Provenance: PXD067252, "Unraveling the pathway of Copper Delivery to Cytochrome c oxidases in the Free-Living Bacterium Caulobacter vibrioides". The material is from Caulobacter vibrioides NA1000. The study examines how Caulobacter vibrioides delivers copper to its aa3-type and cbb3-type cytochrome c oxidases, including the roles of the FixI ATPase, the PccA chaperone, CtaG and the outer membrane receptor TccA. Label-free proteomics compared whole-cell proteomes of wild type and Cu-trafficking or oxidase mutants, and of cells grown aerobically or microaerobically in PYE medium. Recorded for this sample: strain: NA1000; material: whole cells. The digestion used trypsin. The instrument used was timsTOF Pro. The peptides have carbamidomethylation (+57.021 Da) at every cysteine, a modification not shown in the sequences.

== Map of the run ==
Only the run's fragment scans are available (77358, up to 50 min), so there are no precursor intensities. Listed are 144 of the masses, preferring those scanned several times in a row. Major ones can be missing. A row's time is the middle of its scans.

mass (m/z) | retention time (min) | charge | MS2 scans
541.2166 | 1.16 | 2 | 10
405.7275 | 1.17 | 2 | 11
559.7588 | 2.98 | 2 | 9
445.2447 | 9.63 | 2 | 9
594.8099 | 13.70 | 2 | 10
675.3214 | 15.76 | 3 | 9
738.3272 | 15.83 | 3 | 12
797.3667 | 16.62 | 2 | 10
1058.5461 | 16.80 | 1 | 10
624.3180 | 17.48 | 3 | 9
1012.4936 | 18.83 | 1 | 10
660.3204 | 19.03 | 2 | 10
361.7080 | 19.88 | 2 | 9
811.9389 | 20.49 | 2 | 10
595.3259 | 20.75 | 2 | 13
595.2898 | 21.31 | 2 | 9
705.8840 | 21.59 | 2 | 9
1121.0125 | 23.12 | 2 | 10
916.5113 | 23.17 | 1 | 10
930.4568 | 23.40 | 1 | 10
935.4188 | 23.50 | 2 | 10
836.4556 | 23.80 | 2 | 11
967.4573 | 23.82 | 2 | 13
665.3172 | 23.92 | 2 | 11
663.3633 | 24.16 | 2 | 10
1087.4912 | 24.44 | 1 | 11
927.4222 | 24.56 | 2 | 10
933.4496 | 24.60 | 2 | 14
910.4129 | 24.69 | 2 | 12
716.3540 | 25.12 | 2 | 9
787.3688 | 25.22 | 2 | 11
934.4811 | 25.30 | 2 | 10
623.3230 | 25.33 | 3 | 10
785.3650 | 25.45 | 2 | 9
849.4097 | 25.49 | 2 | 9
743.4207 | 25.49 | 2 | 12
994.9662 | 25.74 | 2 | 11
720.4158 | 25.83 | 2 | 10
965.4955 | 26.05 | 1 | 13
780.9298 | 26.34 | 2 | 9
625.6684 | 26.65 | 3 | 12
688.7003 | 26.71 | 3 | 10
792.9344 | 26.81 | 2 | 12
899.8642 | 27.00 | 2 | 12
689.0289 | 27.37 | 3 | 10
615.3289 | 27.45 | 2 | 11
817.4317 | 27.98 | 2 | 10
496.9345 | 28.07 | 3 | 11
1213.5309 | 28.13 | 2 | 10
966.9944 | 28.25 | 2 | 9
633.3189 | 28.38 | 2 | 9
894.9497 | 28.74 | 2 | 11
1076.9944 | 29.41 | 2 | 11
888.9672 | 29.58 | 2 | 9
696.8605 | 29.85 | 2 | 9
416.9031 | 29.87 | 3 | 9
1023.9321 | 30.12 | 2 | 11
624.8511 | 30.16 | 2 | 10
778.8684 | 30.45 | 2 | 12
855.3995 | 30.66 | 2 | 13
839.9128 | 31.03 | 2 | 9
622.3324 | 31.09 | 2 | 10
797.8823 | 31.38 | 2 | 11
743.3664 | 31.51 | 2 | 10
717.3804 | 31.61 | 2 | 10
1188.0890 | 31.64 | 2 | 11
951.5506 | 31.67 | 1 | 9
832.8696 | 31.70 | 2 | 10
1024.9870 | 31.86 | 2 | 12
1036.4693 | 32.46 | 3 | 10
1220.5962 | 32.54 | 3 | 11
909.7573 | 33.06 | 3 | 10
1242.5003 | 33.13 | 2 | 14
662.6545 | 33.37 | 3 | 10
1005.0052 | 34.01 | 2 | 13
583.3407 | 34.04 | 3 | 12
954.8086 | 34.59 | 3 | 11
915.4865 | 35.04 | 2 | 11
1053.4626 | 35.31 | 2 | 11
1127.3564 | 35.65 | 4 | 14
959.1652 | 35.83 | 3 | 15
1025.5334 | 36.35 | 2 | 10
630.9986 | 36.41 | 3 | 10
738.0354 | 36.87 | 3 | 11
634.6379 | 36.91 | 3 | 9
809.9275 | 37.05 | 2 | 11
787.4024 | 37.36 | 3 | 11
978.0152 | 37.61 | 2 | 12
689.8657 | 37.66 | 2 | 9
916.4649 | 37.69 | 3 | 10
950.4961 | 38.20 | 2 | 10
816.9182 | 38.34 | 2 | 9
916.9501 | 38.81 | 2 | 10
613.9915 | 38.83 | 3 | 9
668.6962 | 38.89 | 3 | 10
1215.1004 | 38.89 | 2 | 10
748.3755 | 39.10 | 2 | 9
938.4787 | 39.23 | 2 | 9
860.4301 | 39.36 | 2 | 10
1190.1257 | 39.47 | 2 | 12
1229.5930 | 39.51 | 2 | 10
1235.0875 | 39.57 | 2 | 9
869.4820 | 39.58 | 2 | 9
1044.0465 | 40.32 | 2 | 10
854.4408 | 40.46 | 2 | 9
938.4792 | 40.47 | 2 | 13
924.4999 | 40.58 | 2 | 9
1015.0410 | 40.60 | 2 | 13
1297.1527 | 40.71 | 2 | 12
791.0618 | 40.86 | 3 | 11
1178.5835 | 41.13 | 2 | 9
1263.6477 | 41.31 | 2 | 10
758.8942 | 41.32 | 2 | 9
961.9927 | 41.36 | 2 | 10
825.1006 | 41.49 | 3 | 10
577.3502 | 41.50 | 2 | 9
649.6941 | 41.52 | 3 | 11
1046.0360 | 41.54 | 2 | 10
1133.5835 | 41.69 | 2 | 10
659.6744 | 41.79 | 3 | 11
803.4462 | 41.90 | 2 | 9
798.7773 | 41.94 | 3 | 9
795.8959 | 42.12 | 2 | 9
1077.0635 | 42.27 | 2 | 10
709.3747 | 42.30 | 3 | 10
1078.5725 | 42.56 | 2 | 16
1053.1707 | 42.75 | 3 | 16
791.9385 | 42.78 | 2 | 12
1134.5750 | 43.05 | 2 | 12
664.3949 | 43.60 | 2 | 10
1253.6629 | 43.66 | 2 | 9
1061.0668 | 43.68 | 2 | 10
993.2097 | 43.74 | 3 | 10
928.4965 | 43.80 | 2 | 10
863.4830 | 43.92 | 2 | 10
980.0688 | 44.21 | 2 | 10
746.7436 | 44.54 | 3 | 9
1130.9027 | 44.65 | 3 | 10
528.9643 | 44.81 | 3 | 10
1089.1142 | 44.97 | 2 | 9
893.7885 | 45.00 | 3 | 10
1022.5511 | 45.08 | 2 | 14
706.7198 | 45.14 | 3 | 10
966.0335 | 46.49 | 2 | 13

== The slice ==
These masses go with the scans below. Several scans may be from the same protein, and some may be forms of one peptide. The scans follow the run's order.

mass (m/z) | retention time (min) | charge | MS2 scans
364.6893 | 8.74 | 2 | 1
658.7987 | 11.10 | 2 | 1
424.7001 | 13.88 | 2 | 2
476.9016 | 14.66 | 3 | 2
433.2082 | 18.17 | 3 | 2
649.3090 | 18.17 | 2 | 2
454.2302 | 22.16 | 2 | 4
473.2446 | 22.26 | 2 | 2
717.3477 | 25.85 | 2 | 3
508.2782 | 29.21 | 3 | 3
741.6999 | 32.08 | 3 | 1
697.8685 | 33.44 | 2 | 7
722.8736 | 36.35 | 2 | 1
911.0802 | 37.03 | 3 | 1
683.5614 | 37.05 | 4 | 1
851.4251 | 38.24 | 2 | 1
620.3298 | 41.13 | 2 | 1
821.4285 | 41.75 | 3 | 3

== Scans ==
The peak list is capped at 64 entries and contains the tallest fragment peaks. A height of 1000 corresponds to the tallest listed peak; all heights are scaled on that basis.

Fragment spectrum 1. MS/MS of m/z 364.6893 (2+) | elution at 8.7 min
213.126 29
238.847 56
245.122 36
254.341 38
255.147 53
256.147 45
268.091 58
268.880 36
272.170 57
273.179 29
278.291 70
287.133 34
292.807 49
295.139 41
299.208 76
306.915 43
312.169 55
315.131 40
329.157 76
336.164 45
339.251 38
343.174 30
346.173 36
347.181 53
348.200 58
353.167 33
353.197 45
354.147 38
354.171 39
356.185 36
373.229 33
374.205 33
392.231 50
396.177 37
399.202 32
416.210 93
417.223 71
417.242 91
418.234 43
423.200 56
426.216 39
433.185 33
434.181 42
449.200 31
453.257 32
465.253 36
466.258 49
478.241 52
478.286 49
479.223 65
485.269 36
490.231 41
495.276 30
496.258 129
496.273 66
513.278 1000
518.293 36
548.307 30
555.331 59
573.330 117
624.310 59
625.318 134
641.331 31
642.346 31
Explained peaks:
513.278 → y5
496.258 → y5-NH3
624.310 → y6-NH3
272.170 → y2
312.169 → y3-NH3
255.147 → y2-NH3
295.139 → b3-H2O
399.202 → y4-NH3
641.331 → y6
495.276 → y5-H2O
Peptide matches:
1. SQPSGPR (90%)

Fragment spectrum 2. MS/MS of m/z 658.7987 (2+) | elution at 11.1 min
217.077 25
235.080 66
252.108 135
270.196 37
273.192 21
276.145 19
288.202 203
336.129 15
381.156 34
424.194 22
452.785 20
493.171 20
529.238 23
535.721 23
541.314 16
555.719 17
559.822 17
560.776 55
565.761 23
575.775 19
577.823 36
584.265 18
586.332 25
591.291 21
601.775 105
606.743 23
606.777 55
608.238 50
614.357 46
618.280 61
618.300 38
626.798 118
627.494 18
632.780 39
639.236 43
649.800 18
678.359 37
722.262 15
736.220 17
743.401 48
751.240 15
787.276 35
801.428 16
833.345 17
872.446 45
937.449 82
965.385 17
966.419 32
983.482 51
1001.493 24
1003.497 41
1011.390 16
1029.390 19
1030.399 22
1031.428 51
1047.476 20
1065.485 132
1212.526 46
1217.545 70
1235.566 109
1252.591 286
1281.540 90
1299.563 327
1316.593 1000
Explained peaks:
1316.593 → parent
288.202 → y2
252.108 → b2
1065.485 → y8
626.798 → parent-CH4SO 2+
601.775 → y9 2+
235.080 → b2-NH3
743.401 → y6-CH4SO
614.357 → y5-CH4SO
872.446 → y7-CH4SO
639.236 → b5
678.359 → y5
1001.493 → y8-CH4SO
1030.399 → b8 iso1
1047.476 → y8-H2O
493.171 → b4-NH3
1029.390 → b8
1011.390 → b8-H2O
Peptide matches:
1. NHEEEM[+15.9949]KDLR (99%)

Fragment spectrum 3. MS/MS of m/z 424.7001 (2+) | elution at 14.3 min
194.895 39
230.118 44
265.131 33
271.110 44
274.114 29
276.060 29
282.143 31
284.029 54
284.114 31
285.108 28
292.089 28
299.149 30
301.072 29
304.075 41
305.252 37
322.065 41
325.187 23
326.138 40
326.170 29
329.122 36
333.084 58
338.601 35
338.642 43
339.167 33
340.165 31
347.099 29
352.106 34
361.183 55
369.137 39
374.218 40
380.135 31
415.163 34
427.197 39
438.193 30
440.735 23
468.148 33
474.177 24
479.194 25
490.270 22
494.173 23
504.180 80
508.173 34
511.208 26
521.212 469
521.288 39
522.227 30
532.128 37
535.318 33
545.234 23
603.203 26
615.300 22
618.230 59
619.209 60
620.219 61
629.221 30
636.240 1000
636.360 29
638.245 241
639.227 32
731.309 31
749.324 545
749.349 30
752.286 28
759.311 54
Explained peaks:
636.240 → y5
749.324 → y6
521.212 → y4
619.209 → y5-NH3
618.230 → y5-H2O
333.084 → int. DCG
361.183 → y3
731.309 → y6-H2O
347.099 → int. CGE
545.234 → b5
Peptide matches:
1. VLDCGER (99%)

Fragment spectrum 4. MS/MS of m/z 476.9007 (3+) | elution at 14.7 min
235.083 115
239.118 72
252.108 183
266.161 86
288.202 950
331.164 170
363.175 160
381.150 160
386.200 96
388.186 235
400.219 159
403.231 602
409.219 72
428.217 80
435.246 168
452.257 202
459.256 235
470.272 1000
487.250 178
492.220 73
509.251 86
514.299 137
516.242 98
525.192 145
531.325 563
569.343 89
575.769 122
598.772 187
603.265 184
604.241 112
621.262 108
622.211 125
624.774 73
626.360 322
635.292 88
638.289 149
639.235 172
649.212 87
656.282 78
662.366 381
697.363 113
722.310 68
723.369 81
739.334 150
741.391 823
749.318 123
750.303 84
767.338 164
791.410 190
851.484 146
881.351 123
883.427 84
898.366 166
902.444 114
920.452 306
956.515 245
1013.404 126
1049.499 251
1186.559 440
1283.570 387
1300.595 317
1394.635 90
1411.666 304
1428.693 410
Explained peaks:
288.202 → y2
403.231 → y3
531.325 → y4
1186.559 → y9
1428.693 → parent
1283.570 → y10-NH3
662.366 → y5
1300.595 → y10
920.452 → y7
1049.499 → y8
791.410 → y6
252.108 → int. NH
898.366 → b7
767.338 → b6
363.175 → b3-NH3
381.150 → int. NHE
739.334 → a6
638.289 → b5
525.192 → int. HEEE
514.299 → y4-NH3
749.318 → b6-H2O
881.351 → b7-NH3
902.444 → y7-H2O
621.262 → b5-NH3
516.242 → y8-H2O 2+
386.200 → y3-NH3
509.251 → b4
266.161 → y4 2+
750.303 → b6-NH3
492.220 → b4-NH3
Peptide matches:
1. KNHEEEMKDLR (99%)

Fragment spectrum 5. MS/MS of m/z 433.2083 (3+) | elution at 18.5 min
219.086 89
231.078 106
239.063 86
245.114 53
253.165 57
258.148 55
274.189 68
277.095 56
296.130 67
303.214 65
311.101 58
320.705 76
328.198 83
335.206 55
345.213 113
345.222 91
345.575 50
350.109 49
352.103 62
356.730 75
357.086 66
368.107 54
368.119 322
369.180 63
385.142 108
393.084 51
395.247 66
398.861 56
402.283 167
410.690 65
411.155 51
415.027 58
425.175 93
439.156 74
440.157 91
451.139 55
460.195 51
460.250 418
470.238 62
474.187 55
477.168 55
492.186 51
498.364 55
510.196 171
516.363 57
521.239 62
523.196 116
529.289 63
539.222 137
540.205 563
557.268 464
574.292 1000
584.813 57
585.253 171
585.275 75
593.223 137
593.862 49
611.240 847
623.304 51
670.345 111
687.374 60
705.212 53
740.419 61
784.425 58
Explained peaks:
574.292 → y5
611.240 → b6
540.205 → b5
557.268 → y5-NH3
460.250 → y4
368.119 → int. HDD
593.223 → b6-H2O
670.345 → y6-NH3
425.175 → b4
345.222 → y3
328.198 → y3-NH3
439.156 → int. AHDD
274.189 → y2
687.374 → y6
Peptide matches:
1. TAHDDAINDAVR (99%)

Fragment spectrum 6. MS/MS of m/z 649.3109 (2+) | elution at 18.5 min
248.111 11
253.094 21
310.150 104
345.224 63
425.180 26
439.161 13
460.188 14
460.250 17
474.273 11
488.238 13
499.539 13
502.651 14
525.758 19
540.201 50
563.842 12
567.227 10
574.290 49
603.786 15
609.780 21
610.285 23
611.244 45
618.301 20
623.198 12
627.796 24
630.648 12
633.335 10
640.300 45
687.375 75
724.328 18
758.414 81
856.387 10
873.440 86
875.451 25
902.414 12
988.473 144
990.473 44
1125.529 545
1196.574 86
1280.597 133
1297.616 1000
Same neutral mass as scan 5, in a different charge state and at about the same time. Recurring here: scan 5's b4, b5, b6, y3, y4, y5 and y6.
Explained peaks:
1297.616 → parent
1125.529 → y10
988.473 → y9
310.150 → b3
873.440 → y8
1196.574 → y11
758.414 → y7
687.375 → y6
345.224 → y3
540.201 → b5
574.290 → y5
611.244 → b6
640.300 → parent-H2O 2+
425.180 → b4
253.094 → int. HD
724.328 → b7
460.250 → y4
Peptide matches:
1. TAHDDAINDAVR (99%)

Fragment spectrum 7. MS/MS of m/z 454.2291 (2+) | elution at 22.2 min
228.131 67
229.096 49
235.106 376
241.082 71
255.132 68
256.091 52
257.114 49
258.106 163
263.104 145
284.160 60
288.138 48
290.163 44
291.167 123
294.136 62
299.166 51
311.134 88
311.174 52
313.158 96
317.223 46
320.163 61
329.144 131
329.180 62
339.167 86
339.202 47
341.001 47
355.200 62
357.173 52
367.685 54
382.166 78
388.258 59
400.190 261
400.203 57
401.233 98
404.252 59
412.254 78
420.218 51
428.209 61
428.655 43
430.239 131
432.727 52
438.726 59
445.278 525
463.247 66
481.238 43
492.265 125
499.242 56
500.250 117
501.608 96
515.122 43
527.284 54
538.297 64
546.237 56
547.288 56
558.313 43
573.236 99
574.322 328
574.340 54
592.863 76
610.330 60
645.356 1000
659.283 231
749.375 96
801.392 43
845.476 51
Explained peaks:
645.356 → y7
445.278 → y5
235.106 → a2
574.322 → y6
263.104 → b2
573.236 → b6-H2O
388.258 → y4
317.223 → y3
Peptide matches:
1. DFAEGAVAK (99%)

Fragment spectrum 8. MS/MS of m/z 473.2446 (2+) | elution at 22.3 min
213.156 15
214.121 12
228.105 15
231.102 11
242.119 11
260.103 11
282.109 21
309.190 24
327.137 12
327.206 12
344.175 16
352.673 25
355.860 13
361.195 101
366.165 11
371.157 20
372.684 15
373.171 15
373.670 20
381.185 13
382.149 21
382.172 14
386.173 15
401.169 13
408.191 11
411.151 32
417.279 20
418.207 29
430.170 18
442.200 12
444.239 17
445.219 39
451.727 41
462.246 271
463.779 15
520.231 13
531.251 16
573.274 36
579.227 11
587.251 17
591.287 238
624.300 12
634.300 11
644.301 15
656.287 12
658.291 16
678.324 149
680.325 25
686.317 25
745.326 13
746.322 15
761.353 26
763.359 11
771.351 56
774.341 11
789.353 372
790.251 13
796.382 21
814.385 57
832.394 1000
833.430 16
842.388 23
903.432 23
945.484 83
Explained peaks: no ion series assigned
Peptide matches: unknown

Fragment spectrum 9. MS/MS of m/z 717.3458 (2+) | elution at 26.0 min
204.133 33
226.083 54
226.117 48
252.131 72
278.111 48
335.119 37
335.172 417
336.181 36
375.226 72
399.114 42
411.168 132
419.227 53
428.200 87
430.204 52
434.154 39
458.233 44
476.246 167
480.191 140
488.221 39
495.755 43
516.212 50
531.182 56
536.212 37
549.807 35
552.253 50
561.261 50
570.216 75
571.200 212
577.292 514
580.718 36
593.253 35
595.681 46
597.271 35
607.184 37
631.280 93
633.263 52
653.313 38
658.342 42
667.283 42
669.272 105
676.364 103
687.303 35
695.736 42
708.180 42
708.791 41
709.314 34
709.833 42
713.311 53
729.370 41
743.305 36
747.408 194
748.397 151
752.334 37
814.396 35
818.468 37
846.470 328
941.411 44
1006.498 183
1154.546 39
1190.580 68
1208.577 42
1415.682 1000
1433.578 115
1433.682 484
Explained peaks:
577.292 → y6
1433.682 → parent
846.470 → y9
571.200 → b5-NH3
747.408 → y8
1006.498 → y10
476.246 → y5
411.168 → b4-NH3
669.272 → b6-H2O
676.364 → y7
428.200 → b4
570.216 → b5-H2O
1190.580 → y12-H2O
419.227 → y4
226.117 → b2
458.233 → y5-H2O
941.411 → b9-NH3
658.342 → y7-H2O
1208.577 → y12
653.313 → y13 2+
687.303 → b6
204.133 → y2
Peptide matches:
1. QPAMCVAVTGTNGK (99%)

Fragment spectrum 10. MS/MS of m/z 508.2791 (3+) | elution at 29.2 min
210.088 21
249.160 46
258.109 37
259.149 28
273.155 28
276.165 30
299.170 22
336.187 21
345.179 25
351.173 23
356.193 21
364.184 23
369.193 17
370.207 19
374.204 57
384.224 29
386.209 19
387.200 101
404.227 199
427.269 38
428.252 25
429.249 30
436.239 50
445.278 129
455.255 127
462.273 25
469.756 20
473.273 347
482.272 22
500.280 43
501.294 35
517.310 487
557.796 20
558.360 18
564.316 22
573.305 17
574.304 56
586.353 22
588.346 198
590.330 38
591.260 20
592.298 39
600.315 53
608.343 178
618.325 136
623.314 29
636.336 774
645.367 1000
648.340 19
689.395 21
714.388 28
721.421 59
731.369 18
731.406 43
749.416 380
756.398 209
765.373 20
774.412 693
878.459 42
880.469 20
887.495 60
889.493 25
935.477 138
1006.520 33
Explained peaks:
645.367 → y6
636.336 → b6
774.412 → y7
517.310 → y4
749.416 → b7
473.273 → b5
756.398 → y7-H2O
404.227 → y3
588.346 → y5
608.343 → a6
935.477 → b9
618.325 → b6-H2O
445.278 → a5
455.255 → b5-H2O
387.200 → y3-NH3
887.495 → y8
721.421 → a7
374.204 → b4
731.406 → b7-H2O
500.280 → y4-NH3
878.459 → b8
258.109 → int. EGA
1006.520 → b10
276.165 → y2
273.155 → b3
345.179 → int. GSTV
364.184 → int. TVY
356.193 → b4-H2O
386.209 → y3-H2O
370.207 → int. GALQ
Peptide matches:
1. KGSTVYIEGALQTR (99%)

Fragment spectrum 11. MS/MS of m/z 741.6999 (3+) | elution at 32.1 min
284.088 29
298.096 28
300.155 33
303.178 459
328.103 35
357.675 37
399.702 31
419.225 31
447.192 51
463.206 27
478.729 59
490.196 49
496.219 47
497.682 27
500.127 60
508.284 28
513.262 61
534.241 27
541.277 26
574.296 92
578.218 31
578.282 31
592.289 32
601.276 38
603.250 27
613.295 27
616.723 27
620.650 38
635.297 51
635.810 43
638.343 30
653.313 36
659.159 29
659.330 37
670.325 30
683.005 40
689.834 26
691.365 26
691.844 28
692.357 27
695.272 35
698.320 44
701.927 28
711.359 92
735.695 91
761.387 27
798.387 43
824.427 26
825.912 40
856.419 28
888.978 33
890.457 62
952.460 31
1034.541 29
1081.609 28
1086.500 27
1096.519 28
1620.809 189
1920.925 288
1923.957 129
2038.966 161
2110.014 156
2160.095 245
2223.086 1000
Explained peaks:
2223.086 → parent
303.178 → y2
1920.925 → b19
1620.809 → y15
2038.966 → y19
2110.014 → y20
1923.957 → y18
574.296 → y5
711.359 → y6
735.695 → parent-H2O 3+
513.262 → b10 2+
478.729 → y9 2+
447.192 → b4
798.387 → y7
300.155 → b3
399.702 → y7 2+
691.844 → y13 2+
534.241 → y10-H2O 2+
Peptide matches:
1. LADM[+15.9949]GVTHLALEASSHGVDQR (99%)

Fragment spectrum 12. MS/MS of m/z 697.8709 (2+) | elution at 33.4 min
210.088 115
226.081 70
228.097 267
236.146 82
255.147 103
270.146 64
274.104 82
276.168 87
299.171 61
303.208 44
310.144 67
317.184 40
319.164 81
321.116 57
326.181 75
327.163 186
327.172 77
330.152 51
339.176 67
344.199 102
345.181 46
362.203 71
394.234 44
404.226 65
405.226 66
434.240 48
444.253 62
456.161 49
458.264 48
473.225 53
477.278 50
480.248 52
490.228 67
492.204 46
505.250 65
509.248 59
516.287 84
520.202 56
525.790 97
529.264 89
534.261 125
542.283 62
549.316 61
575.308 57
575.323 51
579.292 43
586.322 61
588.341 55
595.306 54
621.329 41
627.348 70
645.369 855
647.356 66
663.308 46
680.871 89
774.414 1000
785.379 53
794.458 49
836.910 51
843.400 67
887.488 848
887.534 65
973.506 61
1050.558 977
Compared with scan 10, this peptide measures about 128.09 Da lighter. Shared peaks include that scan's y2, y3, y5, y6, y7 and y8. Moved by the same mass: scan 10's b5 to 345.181 (b4 here), b7 to 621.329 (b6 here).
Explained peaks:
774.414 → y7
1050.558 → y9
645.369 → y6
887.488 → y8
228.097 → b3-H2O
327.163 → b4-H2O
525.790 → y9 2+
276.168 → y2
627.348 → y6-H2O
490.228 → b5-H2O
404.226 → y3
444.253 → y8 2+
973.506 → b10-H2O
588.341 → y5
575.323 → y10 2+
345.181 → b4
621.329 → b6
317.184 → a4
Peptide matches:
1. GSTVYIEGALQTR (99%)

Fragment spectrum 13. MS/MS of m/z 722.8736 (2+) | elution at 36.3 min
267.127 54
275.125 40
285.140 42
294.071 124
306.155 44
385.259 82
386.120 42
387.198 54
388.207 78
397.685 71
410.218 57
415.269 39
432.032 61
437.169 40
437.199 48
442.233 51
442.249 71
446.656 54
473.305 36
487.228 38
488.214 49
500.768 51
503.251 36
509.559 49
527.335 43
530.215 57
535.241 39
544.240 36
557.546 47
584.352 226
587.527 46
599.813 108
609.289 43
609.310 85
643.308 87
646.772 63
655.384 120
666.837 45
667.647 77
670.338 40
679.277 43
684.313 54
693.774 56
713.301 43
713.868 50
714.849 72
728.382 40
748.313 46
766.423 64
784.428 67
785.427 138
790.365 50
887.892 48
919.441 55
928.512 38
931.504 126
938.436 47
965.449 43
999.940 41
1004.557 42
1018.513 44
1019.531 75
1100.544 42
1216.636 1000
Explained peaks:
1216.636 → y12
584.352 → y6
931.504 → y9
655.384 → y7
599.813 → y12-H2O 2+
643.308 → b6-H2O
385.259 → y3
784.428 → y8
766.423 → y8-H2O
500.768 → y10-H2O 2+
713.868 → parent-H2O 2+
790.365 → b7
1018.513 → y10
527.335 → y5
Peptide matches:
1. IDPTSFEAGAAPLR (99%)

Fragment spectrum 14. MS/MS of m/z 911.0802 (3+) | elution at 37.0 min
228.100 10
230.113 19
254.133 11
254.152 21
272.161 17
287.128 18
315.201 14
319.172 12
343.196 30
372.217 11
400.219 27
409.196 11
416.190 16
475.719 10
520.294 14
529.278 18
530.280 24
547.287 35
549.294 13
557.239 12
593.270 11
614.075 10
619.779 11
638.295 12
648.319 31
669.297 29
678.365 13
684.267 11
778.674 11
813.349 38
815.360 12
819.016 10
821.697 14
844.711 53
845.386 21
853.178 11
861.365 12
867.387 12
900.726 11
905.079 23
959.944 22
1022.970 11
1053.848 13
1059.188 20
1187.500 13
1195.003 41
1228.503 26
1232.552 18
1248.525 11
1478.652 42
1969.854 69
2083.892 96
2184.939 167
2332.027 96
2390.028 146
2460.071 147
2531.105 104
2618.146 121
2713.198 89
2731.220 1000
Explained peaks:
2731.220 → parent
2184.939 → y18
2460.071 → y21
2618.146 → y23
2531.105 → y22
2332.027 → y19
2083.892 → y17
1969.854 → y16
1478.652 → y12
1195.003 → y20 2+
813.349 → y7
547.287 → b6
343.196 → b4
669.297 → y5
400.219 → b5
1228.503 → y10
905.079 → parent-H2O 3+
959.944 → b17 2+
254.152 → b3-H2O
230.113 → int. TQ
529.278 → b6-H2O
272.161 → b3
315.201 → a4
861.365 → y14 2+
557.239 → y9 2+
1022.970 → b19-H2O 2+
475.719 → y8 2+
Peptide matches:
1. LSAAGFTNFTQDHLDYHGSMEAYR (99%)

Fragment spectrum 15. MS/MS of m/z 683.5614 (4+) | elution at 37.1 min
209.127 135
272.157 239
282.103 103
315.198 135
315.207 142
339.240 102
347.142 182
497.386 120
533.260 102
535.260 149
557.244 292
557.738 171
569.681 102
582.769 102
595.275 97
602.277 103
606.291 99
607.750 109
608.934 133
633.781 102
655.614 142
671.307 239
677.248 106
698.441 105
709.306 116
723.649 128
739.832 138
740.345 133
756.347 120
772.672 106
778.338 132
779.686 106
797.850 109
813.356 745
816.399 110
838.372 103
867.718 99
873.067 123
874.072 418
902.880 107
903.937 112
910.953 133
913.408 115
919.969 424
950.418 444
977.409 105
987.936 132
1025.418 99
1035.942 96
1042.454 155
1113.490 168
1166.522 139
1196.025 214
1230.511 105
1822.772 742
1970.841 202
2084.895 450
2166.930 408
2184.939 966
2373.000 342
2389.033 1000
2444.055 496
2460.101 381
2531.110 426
Same neutral mass as scan 14, in a different charge state and at about the same time. The peaks in common include scan 14's b3, y7, y9 2+, y18, y21 and y22.
Explained peaks:
2389.033 → y20
2184.939 → y18
813.356 → y7
1822.772 → y15
950.418 → y8
2531.110 → y22
2166.930 → y18-H2O
2460.101 → y21
557.244 → y9 2+
272.157 → b3
671.307 → y11 2+
1113.490 → y9
1042.454 → y17 2+
1166.522 → y19 2+
739.832 → y12 2+
756.347 → y6
902.880 → y15-H2O 2+
Peptide matches:
1. LSAAGFTNFTQDHLDYHGSMEAYR (99%)

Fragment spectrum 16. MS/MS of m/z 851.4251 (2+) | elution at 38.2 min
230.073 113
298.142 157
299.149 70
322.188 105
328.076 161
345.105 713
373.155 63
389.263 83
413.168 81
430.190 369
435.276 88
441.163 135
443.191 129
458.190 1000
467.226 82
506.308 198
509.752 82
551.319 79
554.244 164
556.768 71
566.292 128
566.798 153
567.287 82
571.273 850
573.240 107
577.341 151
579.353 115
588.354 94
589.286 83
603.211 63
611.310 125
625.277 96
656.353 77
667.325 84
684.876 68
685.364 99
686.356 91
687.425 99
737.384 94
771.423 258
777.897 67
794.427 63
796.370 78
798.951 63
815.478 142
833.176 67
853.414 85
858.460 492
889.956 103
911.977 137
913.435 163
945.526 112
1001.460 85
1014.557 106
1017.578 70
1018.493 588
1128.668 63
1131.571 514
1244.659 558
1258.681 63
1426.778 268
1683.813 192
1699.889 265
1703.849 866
Explained peaks:
458.190 → b4
571.273 → b5
345.105 → b3
1018.493 → y9
1244.659 → y11
1131.571 → y10
858.460 → y8
771.423 → y7
506.308 → y4
554.244 → b5-NH3
328.076 → b3-NH3
566.798 → y10 2+ iso1
577.341 → y5
441.163 → b4-NH3
566.292 → y10 2+
322.188 → y2
435.276 → y3
1001.460 → y9-NH3
667.325 → b6-NH3
509.752 → y9 2+
Peptide matches:
1. DNDLILCSGHAALFR (99%)

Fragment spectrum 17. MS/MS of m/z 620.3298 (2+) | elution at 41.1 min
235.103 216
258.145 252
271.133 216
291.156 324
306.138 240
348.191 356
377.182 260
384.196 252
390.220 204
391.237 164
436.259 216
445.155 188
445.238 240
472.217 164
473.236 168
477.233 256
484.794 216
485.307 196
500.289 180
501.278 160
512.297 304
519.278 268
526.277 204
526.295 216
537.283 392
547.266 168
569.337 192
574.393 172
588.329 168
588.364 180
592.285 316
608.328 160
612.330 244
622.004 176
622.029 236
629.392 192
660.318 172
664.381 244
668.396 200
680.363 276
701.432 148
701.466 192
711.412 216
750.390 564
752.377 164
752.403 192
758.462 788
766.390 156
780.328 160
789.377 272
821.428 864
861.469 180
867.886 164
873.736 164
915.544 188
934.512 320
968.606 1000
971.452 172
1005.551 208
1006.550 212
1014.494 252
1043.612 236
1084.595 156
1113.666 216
Explained peaks:
821.428 → y8
750.390 → y7
537.283 → y4
934.512 → y9
1006.550 → y10 iso1
1005.551 → y10
Peptide matches:
1. AYALAAAAFWGK (99%)

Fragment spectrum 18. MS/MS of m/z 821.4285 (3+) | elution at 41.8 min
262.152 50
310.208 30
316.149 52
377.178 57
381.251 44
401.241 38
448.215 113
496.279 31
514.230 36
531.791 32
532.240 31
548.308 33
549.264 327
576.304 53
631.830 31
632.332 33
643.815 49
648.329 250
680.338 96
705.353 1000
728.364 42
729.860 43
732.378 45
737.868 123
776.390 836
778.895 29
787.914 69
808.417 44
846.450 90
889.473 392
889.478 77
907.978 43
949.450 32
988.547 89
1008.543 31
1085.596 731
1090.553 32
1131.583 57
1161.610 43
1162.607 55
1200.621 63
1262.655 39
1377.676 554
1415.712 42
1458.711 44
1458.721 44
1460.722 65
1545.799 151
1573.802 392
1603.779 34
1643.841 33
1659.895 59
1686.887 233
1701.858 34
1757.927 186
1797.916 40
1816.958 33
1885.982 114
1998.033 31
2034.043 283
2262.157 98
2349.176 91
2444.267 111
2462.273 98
Explained peaks:
705.353 → y7
776.390 → y8
1085.596 → y11
1377.676 → b12
1573.802 → b14
889.473 → y9
549.264 → y5
2034.043 → y19
648.329 → y6
1686.887 → b15
1757.927 → b16
1545.799 → a14
737.868 → b13 2+
448.215 → y4
2462.273 → parent
2262.157 → y21
680.338 → b12-H2O 2+
2349.176 → y22
846.450 → b7
988.547 → y10
1200.621 → y12
1131.583 → y21 2+
377.178 → y3
1162.607 → b10 iso1
576.304 → b5
316.149 → b3
262.152 → y2
381.251 → int. PVIA
1161.610 → b10
907.978 → b17 2+
1797.916 → b17-NH3
1262.655 → b11
548.308 → a5
632.332 → b11 2+ iso1
532.240 → y5-NH3
1998.033 → b19-NH3
631.830 → b11 2+
778.895 → b14-NH3 2+
Peptide matches:
1. LSDLFNRPFATDPVIAGVTADSR (99%)

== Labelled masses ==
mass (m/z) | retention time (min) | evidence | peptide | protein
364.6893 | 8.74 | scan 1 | SQPSGPR | ssb
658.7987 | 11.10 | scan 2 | NHEEEM[+15.9949]KDLR | KRT10 of Homo sapiens (or a close relative), a contaminant
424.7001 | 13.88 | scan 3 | VLDCGER | Heat shock protein 15 (A0A0H3C624)
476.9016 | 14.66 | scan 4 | KNHEEEMKDLR | KRT10 of Homo sapiens (or a close relative), a contaminant
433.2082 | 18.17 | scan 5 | TAHDDAINDAVR | Heat shock protein 15 (A0A0H3C624)
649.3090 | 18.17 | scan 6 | TAHDDAINDAVR | Heat shock protein 15 (A0A0H3C624)
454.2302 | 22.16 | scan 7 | DFAEGAVAK | murE
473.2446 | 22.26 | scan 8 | unassigned | -
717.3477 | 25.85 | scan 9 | QPAMCVAVTGTNGK | murE
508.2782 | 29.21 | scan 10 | KGSTVYIEGALQTR | ssb
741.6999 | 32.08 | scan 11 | LADM[+15.9949]GVTHLALEASSHGVDQR | murE
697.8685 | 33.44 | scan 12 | GSTVYIEGALQTR | ssb
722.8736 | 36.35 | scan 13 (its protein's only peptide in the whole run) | IDPTSFEAGAAPLR | Short-chain fatty acids transporter (A0A0H3C552) (rests on one peptide)
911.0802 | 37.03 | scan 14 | LSAAGFTNFTQDHLDYHGSMEAYR | murE
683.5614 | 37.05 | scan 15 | LSAAGFTNFTQDHLDYHGSMEAYR | murE
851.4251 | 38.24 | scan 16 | DNDLILCSGHAALFR | Rieske (2Fe-2S) domain protein (A0A0H3C2M9)
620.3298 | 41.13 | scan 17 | AYALAAAAFWGK | murE
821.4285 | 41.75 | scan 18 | LSDLFNRPFATDPVIAGVTADSR | murE

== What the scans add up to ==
- Scans 1, 10 and 12: 3 peptides of Single-stranded DNA-binding protein (ssb, Q9A894). These scans cover residues 74-87 and 148-154 of its 167 residues.
- Scans 2 and 4: 2 peptides of Keratin, type I cytoskeletal 10 (KRT10, P13645, Homo sapiens), a common contaminant. These scans cover residues 285-295 of its 584 residues.
- Scans 3, 5 and 6: 2 peptides of Heat shock protein 15 (CCNA_00693, A0A0H3C624). These scans cover residues 2-13 and 76-82 of its 97 residues.
- Scans 7, 9, 11, 14, 15, 17 and 18: 6 peptides of UDP-N-acetylmuramoyl-L-alanyl-D-glutamate--2,6-diaminopimelate ligase (murE, Q9A595). These scans cover residues 5-27, 47-55, 83-108, 166-186 and 193-216 of its 486 residues.